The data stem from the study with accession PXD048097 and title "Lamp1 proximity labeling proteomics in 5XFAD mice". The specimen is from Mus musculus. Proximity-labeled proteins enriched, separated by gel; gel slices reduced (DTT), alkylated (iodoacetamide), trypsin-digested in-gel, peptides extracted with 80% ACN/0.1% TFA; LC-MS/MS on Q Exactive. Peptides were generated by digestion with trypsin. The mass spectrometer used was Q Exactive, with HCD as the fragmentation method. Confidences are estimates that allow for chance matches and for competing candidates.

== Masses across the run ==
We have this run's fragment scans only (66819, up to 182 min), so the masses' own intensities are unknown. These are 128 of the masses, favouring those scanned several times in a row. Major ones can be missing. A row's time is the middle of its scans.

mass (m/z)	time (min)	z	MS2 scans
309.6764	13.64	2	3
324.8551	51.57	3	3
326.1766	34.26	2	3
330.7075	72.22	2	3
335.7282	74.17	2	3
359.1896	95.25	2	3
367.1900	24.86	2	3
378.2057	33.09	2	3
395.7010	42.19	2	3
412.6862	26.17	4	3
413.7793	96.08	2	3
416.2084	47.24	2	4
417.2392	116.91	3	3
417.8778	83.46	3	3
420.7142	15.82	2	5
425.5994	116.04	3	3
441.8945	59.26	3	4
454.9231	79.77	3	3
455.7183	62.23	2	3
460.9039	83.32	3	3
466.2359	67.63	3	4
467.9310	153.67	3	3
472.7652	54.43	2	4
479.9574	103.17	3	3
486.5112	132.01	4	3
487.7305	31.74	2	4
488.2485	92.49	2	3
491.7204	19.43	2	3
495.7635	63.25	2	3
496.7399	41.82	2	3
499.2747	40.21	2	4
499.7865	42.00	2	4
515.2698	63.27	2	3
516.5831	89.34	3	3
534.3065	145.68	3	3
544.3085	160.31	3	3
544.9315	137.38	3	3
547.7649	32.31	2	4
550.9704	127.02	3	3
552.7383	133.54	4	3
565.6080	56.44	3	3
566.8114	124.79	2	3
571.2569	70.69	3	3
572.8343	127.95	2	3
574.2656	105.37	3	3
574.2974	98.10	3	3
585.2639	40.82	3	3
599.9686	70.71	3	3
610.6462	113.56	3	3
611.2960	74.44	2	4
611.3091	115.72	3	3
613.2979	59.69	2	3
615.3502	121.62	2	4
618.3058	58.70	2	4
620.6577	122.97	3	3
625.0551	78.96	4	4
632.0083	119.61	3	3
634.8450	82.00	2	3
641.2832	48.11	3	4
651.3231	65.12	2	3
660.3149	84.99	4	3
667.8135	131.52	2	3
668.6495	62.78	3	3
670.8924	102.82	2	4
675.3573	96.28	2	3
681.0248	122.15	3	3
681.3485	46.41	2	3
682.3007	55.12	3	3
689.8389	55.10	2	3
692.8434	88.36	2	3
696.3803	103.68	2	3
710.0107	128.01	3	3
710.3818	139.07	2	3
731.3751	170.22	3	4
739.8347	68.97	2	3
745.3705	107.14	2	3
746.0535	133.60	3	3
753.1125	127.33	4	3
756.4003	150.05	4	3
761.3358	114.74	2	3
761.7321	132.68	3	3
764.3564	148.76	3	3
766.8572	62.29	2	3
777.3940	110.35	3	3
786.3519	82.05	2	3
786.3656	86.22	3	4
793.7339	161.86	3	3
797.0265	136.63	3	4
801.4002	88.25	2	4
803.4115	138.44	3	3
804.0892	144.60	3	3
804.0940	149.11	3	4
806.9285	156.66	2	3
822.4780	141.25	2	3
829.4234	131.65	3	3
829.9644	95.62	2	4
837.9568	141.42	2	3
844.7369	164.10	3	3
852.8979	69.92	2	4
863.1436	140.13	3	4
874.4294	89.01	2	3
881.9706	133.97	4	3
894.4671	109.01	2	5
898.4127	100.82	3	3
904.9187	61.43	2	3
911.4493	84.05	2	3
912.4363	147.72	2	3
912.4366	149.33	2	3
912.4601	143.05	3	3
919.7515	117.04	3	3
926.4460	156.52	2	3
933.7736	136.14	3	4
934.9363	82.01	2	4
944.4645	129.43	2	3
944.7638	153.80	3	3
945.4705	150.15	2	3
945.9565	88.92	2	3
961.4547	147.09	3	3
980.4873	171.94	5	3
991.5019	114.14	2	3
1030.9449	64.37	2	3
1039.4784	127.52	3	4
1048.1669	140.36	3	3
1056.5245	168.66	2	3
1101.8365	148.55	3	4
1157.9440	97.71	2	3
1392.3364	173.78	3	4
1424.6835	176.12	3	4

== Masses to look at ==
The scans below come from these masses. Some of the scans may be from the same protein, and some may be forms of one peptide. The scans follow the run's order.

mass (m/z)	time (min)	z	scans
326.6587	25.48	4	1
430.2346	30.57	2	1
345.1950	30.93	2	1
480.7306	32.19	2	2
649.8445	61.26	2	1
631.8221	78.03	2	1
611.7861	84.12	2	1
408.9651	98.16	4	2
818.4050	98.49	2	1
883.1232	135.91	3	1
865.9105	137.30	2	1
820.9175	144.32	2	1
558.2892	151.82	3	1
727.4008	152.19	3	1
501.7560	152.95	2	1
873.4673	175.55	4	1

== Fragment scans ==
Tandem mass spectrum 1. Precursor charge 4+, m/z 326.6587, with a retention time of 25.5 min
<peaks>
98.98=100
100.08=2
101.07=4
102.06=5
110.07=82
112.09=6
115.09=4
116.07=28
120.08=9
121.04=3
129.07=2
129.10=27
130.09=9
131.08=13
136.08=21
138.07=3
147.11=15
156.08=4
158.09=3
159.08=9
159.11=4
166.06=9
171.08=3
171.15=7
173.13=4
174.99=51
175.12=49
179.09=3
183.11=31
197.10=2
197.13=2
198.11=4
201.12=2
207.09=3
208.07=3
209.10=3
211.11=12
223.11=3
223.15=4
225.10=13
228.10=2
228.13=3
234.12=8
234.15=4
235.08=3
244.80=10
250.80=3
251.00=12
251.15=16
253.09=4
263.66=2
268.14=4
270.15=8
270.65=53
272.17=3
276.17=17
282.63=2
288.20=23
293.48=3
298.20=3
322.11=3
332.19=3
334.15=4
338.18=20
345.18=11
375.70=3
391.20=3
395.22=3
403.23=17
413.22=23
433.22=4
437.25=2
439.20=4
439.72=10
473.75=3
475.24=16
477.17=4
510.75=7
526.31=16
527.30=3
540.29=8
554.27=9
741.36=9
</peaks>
Match: DSHVDSHLHTR (99%)
Peaks accounted for: 110.07 is imm(H), 112.09 is imm(R-17), 158.09 is y1-17, 175.12 is y1, 198.11 is y3-18(2+), 250.80 is y6(3+), 263.66 is y4(2+), 276.17 is y2, 322.11 is b3-18, 332.19 is y5(2+), 338.18 is SHL internal, 375.70 is y6(2+), 395.22 is y3-18, 413.22 is y3, 433.22 is y7(2+), 439.20 is b4, 473.75 is y8-18(2+), 526.31 is y4

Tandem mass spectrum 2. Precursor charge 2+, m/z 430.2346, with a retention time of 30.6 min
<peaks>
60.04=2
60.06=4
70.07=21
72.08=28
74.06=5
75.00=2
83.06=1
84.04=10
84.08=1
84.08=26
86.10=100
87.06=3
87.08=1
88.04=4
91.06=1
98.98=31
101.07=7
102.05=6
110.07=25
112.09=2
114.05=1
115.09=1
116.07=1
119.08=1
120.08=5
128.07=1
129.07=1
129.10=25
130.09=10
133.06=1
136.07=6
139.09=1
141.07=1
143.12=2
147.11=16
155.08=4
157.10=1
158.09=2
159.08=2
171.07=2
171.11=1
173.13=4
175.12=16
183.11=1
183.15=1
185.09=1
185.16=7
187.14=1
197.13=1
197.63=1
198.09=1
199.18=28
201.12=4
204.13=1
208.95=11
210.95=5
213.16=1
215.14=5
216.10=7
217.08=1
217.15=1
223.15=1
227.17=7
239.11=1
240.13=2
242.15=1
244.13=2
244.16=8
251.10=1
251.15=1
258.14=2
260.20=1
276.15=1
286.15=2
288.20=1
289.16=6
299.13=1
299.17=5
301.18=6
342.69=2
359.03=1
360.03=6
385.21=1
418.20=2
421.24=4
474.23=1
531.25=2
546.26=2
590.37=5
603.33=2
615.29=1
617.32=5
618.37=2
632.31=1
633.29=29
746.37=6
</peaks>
Match: LLSQENR (99%)
Peaks accounted for: 60.04 is imm(S), 84.04 is imm(E-18), 86.10 is imm(L/I), 87.06 is imm(N), 101.07 is imm(Q), 102.05 is imm(E), 112.09 is imm(R-17), 158.09 is y1-17, 175.12 is y1, 199.18 is a2, 227.17 is b2, 289.16 is y2, 418.20 is y3, 546.26 is y4, 633.29 is y5, 746.37 is y6

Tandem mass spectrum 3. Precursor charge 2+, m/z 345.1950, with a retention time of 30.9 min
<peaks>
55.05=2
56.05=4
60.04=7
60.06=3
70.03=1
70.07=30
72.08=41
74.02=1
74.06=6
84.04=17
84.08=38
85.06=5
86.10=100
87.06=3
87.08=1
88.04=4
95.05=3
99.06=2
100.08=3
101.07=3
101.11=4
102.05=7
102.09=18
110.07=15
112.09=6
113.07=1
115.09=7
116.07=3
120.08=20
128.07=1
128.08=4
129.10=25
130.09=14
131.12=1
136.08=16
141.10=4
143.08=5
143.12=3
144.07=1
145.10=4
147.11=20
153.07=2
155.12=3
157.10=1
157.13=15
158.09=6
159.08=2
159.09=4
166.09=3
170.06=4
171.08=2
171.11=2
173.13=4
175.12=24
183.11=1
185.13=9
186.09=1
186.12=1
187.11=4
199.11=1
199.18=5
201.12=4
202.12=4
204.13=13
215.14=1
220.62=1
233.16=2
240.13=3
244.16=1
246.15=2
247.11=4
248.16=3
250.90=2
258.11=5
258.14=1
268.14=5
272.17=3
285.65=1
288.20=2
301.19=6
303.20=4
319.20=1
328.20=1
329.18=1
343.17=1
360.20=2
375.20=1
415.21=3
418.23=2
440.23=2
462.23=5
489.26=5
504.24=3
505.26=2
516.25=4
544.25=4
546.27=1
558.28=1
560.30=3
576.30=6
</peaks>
Match: VTADVGK (95%)
Peaks accounted for: 72.08 is imm(V), 74.06 is imm(T), 84.08 is imm(K-17), 88.04 is imm(D), 101.11 is imm(K), 129.10 is y1-18, 130.09 is y1-17, 147.11 is y1, 173.13 is a2, 183.11 is b2-18, 186.12 is y2-18, 187.11 is y2-17, 201.12 is b2, 204.13 is y2, 244.16 is a3, 303.20 is y3, 418.23 is y4, 489.26 is y5

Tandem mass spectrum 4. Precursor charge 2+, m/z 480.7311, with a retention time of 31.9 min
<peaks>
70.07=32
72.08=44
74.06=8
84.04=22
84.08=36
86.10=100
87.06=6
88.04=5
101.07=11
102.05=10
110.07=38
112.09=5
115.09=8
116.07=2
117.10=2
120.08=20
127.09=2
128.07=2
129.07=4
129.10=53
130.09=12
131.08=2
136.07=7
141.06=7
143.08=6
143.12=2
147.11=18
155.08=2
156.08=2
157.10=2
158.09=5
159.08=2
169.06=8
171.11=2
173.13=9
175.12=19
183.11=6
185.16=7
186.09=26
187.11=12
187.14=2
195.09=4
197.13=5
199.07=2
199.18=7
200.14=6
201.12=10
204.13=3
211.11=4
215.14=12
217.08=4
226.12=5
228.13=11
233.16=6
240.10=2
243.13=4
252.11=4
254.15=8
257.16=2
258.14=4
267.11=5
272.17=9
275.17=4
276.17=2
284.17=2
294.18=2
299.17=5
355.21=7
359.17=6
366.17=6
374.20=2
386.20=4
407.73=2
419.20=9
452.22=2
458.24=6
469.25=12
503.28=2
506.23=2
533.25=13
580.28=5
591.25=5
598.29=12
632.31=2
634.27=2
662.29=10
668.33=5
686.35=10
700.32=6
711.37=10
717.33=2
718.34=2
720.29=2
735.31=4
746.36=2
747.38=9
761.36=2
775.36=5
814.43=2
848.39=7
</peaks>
Match: ANLENPM[Oxidation]R (99%)
Peaks accounted for: 70.07 is imm(P), 84.04 is imm(E-18), 86.10 is imm(L/I), 87.06 is imm(N), 102.05 is imm(E), 112.09 is imm(R-17), 158.09 is a2, 169.06 is b2-17, 175.12 is y1, 186.09 is b2, 299.17 is b3, 355.21 is y3-64, 419.20 is y3, 469.25 is y4-64, 533.25 is y4, 598.29 is y5-64, 662.29 is y5, 711.37 is y6-64

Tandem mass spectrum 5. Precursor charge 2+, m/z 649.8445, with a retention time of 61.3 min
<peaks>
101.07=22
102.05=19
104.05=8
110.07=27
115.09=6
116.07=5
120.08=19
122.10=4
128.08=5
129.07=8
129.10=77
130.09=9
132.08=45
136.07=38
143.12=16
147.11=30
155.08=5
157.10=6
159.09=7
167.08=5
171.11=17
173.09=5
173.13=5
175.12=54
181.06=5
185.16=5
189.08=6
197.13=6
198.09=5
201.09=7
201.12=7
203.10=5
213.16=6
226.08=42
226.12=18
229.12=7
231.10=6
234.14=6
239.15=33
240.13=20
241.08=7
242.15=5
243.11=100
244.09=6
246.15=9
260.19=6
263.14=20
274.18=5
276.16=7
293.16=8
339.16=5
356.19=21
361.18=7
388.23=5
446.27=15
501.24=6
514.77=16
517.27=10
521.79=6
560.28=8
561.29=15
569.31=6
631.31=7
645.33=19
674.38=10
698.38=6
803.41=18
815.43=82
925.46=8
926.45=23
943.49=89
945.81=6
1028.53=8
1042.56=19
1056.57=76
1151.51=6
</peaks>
Match: NQIQGLQENVR (99%)
Peaks accounted for: 101.07 is imm(Q), 102.05 is imm(E), 143.12 is GL-28 internal, 171.11 is GL internal, 175.12 is y1, 226.08 is b2-17, 242.15 is QI internal, 243.11 is b2, 244.09 is EN internal, 274.18 is y2, 339.16 is b3-17, 356.19 is b3, 388.23 is y3, 517.27 is y4, 645.33 is y5, 815.43 is y7, 926.45 is y8-17, 943.49 is y8, 1056.57 is y9

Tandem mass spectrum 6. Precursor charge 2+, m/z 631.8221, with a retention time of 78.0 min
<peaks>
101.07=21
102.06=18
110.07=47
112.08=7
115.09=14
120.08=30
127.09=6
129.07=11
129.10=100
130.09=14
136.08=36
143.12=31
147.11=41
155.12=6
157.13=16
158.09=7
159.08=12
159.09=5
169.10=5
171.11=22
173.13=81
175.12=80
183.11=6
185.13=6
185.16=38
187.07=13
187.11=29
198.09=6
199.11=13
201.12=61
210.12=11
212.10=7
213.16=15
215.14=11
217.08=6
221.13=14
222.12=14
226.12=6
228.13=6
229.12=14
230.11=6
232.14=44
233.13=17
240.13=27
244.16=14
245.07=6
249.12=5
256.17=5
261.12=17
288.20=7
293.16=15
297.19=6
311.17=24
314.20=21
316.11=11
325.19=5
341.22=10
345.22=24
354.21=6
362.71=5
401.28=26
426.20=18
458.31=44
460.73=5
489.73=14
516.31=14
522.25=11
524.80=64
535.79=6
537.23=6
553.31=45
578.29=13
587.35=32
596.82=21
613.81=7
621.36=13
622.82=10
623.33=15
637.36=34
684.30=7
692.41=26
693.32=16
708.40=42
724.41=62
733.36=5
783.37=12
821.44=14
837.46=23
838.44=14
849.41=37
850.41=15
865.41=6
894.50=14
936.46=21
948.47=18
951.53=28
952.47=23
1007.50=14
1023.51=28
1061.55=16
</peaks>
Match: GTPEAYEGLGIR (85%); alternatively anything else (15%)
Peaks accounted for: 102.06 is imm(E), 136.08 is imm(Y), 158.09 is y1-17, 159.08 is b2, 175.12 is y1, 228.13 is a3, 288.20 is y2, 345.22 is y3, 458.31 is y4, 622.82 is precursor-18(2+)

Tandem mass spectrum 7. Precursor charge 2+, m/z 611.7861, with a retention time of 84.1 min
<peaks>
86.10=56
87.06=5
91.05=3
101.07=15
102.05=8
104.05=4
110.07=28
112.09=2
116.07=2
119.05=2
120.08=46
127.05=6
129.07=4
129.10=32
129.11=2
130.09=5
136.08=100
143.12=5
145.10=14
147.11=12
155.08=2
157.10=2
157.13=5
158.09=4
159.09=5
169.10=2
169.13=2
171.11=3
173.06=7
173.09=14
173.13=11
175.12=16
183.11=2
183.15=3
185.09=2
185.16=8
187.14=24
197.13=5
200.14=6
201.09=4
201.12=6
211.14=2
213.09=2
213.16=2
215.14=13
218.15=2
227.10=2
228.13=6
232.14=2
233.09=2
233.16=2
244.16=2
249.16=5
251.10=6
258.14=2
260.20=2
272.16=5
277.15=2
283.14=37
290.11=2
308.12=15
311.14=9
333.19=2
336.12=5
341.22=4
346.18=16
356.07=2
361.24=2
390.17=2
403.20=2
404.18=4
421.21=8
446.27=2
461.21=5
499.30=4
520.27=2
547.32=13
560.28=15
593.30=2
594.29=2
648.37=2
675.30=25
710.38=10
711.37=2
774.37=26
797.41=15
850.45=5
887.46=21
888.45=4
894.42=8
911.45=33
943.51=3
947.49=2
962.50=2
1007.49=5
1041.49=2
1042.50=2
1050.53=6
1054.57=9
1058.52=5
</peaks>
Match: unknown

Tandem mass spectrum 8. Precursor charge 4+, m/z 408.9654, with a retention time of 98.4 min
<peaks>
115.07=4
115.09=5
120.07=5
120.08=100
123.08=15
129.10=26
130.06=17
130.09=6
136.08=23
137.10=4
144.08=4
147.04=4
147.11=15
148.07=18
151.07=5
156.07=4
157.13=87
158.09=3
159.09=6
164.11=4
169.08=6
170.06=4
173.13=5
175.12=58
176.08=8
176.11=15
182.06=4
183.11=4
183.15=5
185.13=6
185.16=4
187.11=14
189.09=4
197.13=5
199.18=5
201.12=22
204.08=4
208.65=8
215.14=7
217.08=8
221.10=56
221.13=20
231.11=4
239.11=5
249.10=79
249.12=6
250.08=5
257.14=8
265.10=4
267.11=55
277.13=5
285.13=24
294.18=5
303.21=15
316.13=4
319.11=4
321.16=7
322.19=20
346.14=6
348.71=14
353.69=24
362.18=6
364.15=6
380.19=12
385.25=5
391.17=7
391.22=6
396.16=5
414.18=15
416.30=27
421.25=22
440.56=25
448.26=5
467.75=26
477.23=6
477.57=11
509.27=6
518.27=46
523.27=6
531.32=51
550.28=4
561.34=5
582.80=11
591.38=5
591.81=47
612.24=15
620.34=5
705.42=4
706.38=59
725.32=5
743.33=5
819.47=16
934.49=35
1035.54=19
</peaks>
Match: YSRSEVVLTFFER (65%); alternatively anything else (35%)
Peaks accounted for: 120.08 is imm(F), 136.08 is imm(Y), 158.09 is y1-17, 175.12 is y1, 467.75 is b8(2+), 509.27 is b9-18(2+), 518.27 is b9(2+), 582.80 is b10-18(2+), 591.81 is b10(2+), 934.49 is b8, 1035.54 is b9

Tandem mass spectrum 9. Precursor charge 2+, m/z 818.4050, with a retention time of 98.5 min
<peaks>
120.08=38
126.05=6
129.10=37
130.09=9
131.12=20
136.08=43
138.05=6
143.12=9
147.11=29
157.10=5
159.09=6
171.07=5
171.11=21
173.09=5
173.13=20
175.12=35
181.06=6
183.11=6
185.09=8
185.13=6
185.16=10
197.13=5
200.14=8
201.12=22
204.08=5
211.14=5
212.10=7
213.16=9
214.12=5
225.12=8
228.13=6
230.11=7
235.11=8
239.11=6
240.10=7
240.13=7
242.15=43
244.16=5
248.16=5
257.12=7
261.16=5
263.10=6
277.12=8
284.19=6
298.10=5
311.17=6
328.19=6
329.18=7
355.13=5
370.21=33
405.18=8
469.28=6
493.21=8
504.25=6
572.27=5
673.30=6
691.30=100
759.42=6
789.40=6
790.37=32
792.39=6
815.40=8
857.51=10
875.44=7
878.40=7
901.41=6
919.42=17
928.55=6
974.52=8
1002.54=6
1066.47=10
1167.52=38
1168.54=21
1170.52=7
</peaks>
Match: LQQVTFEVPTC[Carbamidomethyl]EGK (99%)
Peaks accounted for: 120.08 is imm(F), 129.10 is y1-18, 130.09 is y1-17, 147.11 is y1, 173.13 is VT-28 internal, 183.11 is VT-18 internal, 197.13 is VP internal, 200.14 is QV-28 internal, 201.12 is VT internal, 225.12 is b2-17, 228.13 is QV internal, 242.15 is b2, 257.12 is QQ internal, 277.12 is FE internal, 311.17 is QVT-18 internal, 329.18 is QVT internal, 370.21 is b3, 469.28 is b4, 493.21 is y4, 673.30 is y6-18, 691.30 is y6, 790.37 is y7, 901.41 is y8-18, 919.42 is y8, 1066.47 is y9, 1167.52 is y10

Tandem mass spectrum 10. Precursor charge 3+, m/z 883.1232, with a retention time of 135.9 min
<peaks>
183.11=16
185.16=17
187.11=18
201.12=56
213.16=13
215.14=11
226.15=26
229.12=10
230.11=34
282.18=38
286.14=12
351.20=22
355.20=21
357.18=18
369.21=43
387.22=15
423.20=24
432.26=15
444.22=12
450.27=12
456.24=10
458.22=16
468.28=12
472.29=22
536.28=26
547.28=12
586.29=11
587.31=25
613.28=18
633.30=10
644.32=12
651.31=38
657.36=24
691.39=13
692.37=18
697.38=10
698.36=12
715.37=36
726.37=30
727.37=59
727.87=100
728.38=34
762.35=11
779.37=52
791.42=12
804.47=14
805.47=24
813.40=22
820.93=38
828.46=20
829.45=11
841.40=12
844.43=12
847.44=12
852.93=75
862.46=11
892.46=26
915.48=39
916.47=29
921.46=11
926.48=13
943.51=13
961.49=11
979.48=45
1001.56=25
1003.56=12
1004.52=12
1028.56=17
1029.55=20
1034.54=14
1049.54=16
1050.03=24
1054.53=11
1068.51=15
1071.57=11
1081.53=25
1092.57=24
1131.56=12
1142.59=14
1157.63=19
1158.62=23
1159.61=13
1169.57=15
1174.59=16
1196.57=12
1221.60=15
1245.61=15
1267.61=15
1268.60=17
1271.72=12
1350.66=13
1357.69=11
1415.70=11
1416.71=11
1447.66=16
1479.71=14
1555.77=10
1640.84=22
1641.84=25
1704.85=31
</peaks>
Match: LSVSVTQLDPKEEELSLQDITM[Oxidation]R (99%)
Peaks accounted for: 183.11 is b2-18, 201.12 is b2, 282.18 is b3-18, 355.20 is PKE internal, 357.18 is QLD internal, 369.21 is b4-18, 387.22 is b4, 423.20 is y3, 458.22 is TQLD internal, 468.28 is b5-18, 472.29 is y4-64, 536.28 is y4, 587.31 is y5-64, 613.28 is PKEEE internal, 633.30 is y5-18, 651.31 is y5, 697.38 is b7-18, 698.36 is b7-17, 715.37 is y6-64, 726.37 is PKEEEL internal, 762.35 is y6-17, 779.37 is y6, 820.93 is y14-64(2+), 852.93 is y14(2+), 892.46 is y7, 915.48 is y8-64, 926.48 is b9-17, 943.51 is b9, 979.48 is y8, 1049.54 is y18-64(2+), 1050.03 is y18-64(2+)+i, 1081.53 is y18(2+), 1092.57 is y9, 1142.59 is y20-64(2+), 1174.59 is y20(2+), 1221.60 is y10, 1267.61 is y22(2+), 1350.66 is y11, 1415.70 is y12-64, 1416.71 is y12-64+i, 1479.71 is y12, 1555.77 is b14, 1640.84 is y14-64, 1641.84 is y14-64+i, 1704.85 is y14

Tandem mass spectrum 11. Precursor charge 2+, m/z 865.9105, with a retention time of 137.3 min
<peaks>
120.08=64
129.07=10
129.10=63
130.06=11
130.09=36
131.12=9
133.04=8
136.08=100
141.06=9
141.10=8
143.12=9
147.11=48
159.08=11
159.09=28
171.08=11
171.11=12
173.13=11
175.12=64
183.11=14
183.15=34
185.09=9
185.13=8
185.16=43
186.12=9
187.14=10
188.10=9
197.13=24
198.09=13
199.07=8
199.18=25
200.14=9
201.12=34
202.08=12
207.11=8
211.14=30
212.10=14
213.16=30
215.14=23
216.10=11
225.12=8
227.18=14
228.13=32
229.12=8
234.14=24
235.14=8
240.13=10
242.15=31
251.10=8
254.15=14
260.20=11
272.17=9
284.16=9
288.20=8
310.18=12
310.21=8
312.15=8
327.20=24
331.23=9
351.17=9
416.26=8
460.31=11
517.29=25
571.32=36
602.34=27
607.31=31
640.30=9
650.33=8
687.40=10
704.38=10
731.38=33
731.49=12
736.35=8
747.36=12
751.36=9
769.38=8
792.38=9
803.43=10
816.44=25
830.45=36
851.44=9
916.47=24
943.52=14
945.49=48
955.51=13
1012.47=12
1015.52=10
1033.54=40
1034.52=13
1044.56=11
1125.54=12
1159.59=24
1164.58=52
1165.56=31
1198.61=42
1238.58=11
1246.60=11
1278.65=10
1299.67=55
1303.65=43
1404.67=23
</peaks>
Match: not identified

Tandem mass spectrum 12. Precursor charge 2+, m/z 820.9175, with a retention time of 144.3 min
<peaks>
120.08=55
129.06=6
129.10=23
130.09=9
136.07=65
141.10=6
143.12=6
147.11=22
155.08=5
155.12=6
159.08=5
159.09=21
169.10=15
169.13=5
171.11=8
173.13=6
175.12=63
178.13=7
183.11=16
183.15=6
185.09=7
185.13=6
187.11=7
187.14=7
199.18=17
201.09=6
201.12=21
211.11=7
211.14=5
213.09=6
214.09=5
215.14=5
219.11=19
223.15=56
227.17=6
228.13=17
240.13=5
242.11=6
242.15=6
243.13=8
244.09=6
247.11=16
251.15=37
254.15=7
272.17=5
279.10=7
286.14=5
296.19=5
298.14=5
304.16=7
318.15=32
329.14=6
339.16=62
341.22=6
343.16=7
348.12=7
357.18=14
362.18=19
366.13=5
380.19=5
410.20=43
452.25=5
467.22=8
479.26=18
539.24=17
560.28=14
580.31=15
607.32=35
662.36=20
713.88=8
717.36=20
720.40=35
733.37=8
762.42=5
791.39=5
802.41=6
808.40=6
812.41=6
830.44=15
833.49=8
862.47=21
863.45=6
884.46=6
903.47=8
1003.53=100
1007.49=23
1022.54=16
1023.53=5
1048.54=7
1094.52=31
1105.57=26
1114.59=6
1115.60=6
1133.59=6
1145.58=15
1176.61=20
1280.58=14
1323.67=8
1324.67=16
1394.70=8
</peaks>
Match: M[Oxidation]VAFAGWSLPVQYR (99%)
Peaks accounted for: 120.08 is imm(F), 136.07 is imm(Y), 159.09 is imm(W), 175.12 is y1, 183.11 is b2-64, 219.11 is a2, 247.11 is b2, 254.15 is b3-64, 318.15 is b3, 580.31 is y10-17(2+), 662.36 is y5, 812.41 is precursor-17(2+), 862.47 is y7, 1048.54 is y8, 1105.57 is y9, 1176.61 is y10, 1323.67 is y11, 1394.70 is y12

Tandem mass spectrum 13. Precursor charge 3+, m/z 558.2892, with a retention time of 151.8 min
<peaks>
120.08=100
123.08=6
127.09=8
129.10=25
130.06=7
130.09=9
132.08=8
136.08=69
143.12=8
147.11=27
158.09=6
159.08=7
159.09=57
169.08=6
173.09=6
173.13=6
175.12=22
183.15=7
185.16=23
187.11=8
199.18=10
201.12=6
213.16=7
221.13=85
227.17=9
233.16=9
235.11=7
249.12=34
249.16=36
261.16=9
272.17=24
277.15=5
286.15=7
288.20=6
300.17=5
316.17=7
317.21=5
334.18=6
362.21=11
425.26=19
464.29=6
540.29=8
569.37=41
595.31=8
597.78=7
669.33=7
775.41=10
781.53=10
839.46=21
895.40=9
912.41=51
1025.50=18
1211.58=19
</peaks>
Match: no peptide assigned

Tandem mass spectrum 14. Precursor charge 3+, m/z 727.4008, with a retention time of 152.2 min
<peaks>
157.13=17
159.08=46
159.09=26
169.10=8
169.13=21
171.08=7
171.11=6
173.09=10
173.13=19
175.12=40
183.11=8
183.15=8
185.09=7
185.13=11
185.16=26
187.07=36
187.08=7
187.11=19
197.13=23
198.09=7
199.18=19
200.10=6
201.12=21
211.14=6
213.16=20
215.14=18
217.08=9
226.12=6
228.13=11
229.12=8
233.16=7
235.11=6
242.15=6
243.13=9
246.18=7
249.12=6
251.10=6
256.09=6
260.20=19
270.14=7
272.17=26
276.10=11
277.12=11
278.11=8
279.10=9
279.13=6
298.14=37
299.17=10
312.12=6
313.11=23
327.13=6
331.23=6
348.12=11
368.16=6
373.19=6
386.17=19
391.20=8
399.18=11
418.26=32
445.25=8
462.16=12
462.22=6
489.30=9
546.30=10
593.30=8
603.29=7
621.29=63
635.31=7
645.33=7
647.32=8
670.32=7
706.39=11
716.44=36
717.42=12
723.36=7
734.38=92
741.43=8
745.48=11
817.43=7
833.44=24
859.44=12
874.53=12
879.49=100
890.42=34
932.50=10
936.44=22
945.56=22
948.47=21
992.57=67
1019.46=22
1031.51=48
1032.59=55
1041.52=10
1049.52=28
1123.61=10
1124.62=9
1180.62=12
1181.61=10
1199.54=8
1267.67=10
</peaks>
Match: HSEGPLIVDTVSAESLSVLVK (99%)
Peaks accounted for: 246.18 is y2, 593.30 is a6, 603.29 is b6-18, 621.29 is b6, 706.39 is a7, 734.38 is b7, 745.48 is y7, 833.44 is b8, 874.53 is y8, 945.56 is y9, 948.47 is b9, 1031.51 is b10-18, 1032.59 is y10, 1049.52 is b10

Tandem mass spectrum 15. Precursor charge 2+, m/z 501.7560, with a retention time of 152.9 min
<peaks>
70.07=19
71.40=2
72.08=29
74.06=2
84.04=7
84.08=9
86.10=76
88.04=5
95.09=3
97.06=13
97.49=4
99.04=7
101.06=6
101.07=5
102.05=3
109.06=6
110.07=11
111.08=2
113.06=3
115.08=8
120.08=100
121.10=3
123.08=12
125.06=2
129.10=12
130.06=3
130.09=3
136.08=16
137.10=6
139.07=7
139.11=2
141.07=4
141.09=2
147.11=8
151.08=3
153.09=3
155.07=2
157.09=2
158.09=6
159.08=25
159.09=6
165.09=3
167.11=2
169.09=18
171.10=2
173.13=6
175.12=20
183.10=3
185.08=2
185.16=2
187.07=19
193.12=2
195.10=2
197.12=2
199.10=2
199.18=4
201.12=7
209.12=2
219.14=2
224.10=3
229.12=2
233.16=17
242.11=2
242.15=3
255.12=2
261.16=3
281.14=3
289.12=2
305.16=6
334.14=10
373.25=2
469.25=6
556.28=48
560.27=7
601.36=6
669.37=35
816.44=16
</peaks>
Match: DAFLSFFR (99%)
Peaks accounted for: 86.10 is imm(L/I), 88.04 is a1, 120.08 is imm(F), 158.09 is y1-17, 159.08 is a2, 173.13 is LS-28 internal, 175.12 is y1, 187.07 is b2, 201.12 is LS internal, 233.16 is FL-28 internal, 261.16 is FL internal, 305.16 is y2-17, 334.14 is b3, 469.25 is y3, 556.28 is y4, 669.37 is y5, 816.44 is y6

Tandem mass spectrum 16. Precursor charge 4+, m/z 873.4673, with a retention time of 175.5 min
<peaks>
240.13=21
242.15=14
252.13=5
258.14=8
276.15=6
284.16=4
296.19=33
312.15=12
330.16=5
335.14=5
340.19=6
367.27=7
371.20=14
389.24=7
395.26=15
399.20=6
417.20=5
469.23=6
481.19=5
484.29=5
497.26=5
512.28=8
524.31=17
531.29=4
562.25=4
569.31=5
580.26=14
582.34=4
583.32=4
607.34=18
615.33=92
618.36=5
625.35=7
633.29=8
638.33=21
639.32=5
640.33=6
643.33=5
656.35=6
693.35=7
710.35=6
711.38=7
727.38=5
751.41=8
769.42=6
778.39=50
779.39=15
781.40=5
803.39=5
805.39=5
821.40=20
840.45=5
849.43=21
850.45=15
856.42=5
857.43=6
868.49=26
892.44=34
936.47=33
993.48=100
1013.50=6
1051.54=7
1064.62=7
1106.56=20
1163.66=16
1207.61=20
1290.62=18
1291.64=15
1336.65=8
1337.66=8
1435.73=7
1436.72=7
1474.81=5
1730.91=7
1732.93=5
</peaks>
Match: YSTEVLQAPPGFLGSLVPVVVETLGSAYPELEK isolated at M+1 (99%)
Peaks accounted for: 242.15 is LQ internal, 252.13 is PPG internal, 258.14 is y2-18, 276.15 is y2, 296.19 is VPV internal, 312.15 is TEV-18 internal, 330.16 is TEV internal, 340.19 is PEL internal, 389.24 is y3, 395.26 is VPVV internal, 399.20 is PPGF internal, 469.23 is PELE internal, 481.19 is b4, 512.28 is PPGFL internal, 524.31 is PVVVE internal, 562.25 is b5-18, 580.26 is b5, 615.33 is y5, 625.35 is PVVVET internal, 693.35 is b6, 778.39 is y6, 803.39 is b7-18, 821.40 is b7, 849.43 is y7, 892.44 is b8, 936.47 is y8, 993.48 is y9, 1106.56 is y10, 1207.61 is y11, 1290.62 is b12, 1336.65 is y12, 1337.66 is y12+i, 1435.73 is y13, 1436.72 is y13+i, 1730.91 is y16

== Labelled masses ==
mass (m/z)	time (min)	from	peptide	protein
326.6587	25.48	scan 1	DSHVDSHLHTR	Amt
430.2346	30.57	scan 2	LLSQENR	Agl
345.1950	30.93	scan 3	VTADVGK	Qdpr
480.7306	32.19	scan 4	ANLENPM[Oxidation]R	Pdhx
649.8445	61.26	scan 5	NQIQGLQENVR	Sgsm1
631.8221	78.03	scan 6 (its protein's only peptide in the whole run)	GTPEAYEGLGIR	Dusp26 (rests on one peptide)
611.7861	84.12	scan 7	unlabelled	-
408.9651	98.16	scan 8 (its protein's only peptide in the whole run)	YSRSEVVLTFFER (uncertain)	Pxdc1, if the peptide is right (rests on one peptide)
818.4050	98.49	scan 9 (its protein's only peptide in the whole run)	LQQVTFEVPTC[Carbamidomethyl]EGK	Synpr (rests on one peptide)
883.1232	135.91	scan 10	LSVSVTQLDPKEEELSLQDITM[Oxidation]R	Wasf1
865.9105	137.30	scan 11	unlabelled	-
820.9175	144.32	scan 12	M[Oxidation]VAFAGWSLPVQYR	Amt
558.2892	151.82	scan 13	unlabelled	-
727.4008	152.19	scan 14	HSEGPLIVDTVSAESLSVLVK	Aars2
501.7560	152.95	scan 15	DAFLSFFR	Aars2
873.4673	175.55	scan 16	YSTEVLQAPPGFLGSLVPVVVETLGSAYPELEK isolated at M+1	Aars2

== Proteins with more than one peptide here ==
- Scans 1 and 12: 2 peptides of Aminomethyltransferase, mitochondrial (Amt, Q8CFA2). These scans cover residues 49-73 of its 403 residues.
- Scans 14, 15 and 16: 3 peptides of Alanine--tRNA ligase, mitochondrial (Aars2, Q14CH7). These scans cover residues 39-46, 355-387 and 873-893 of its 980 residues.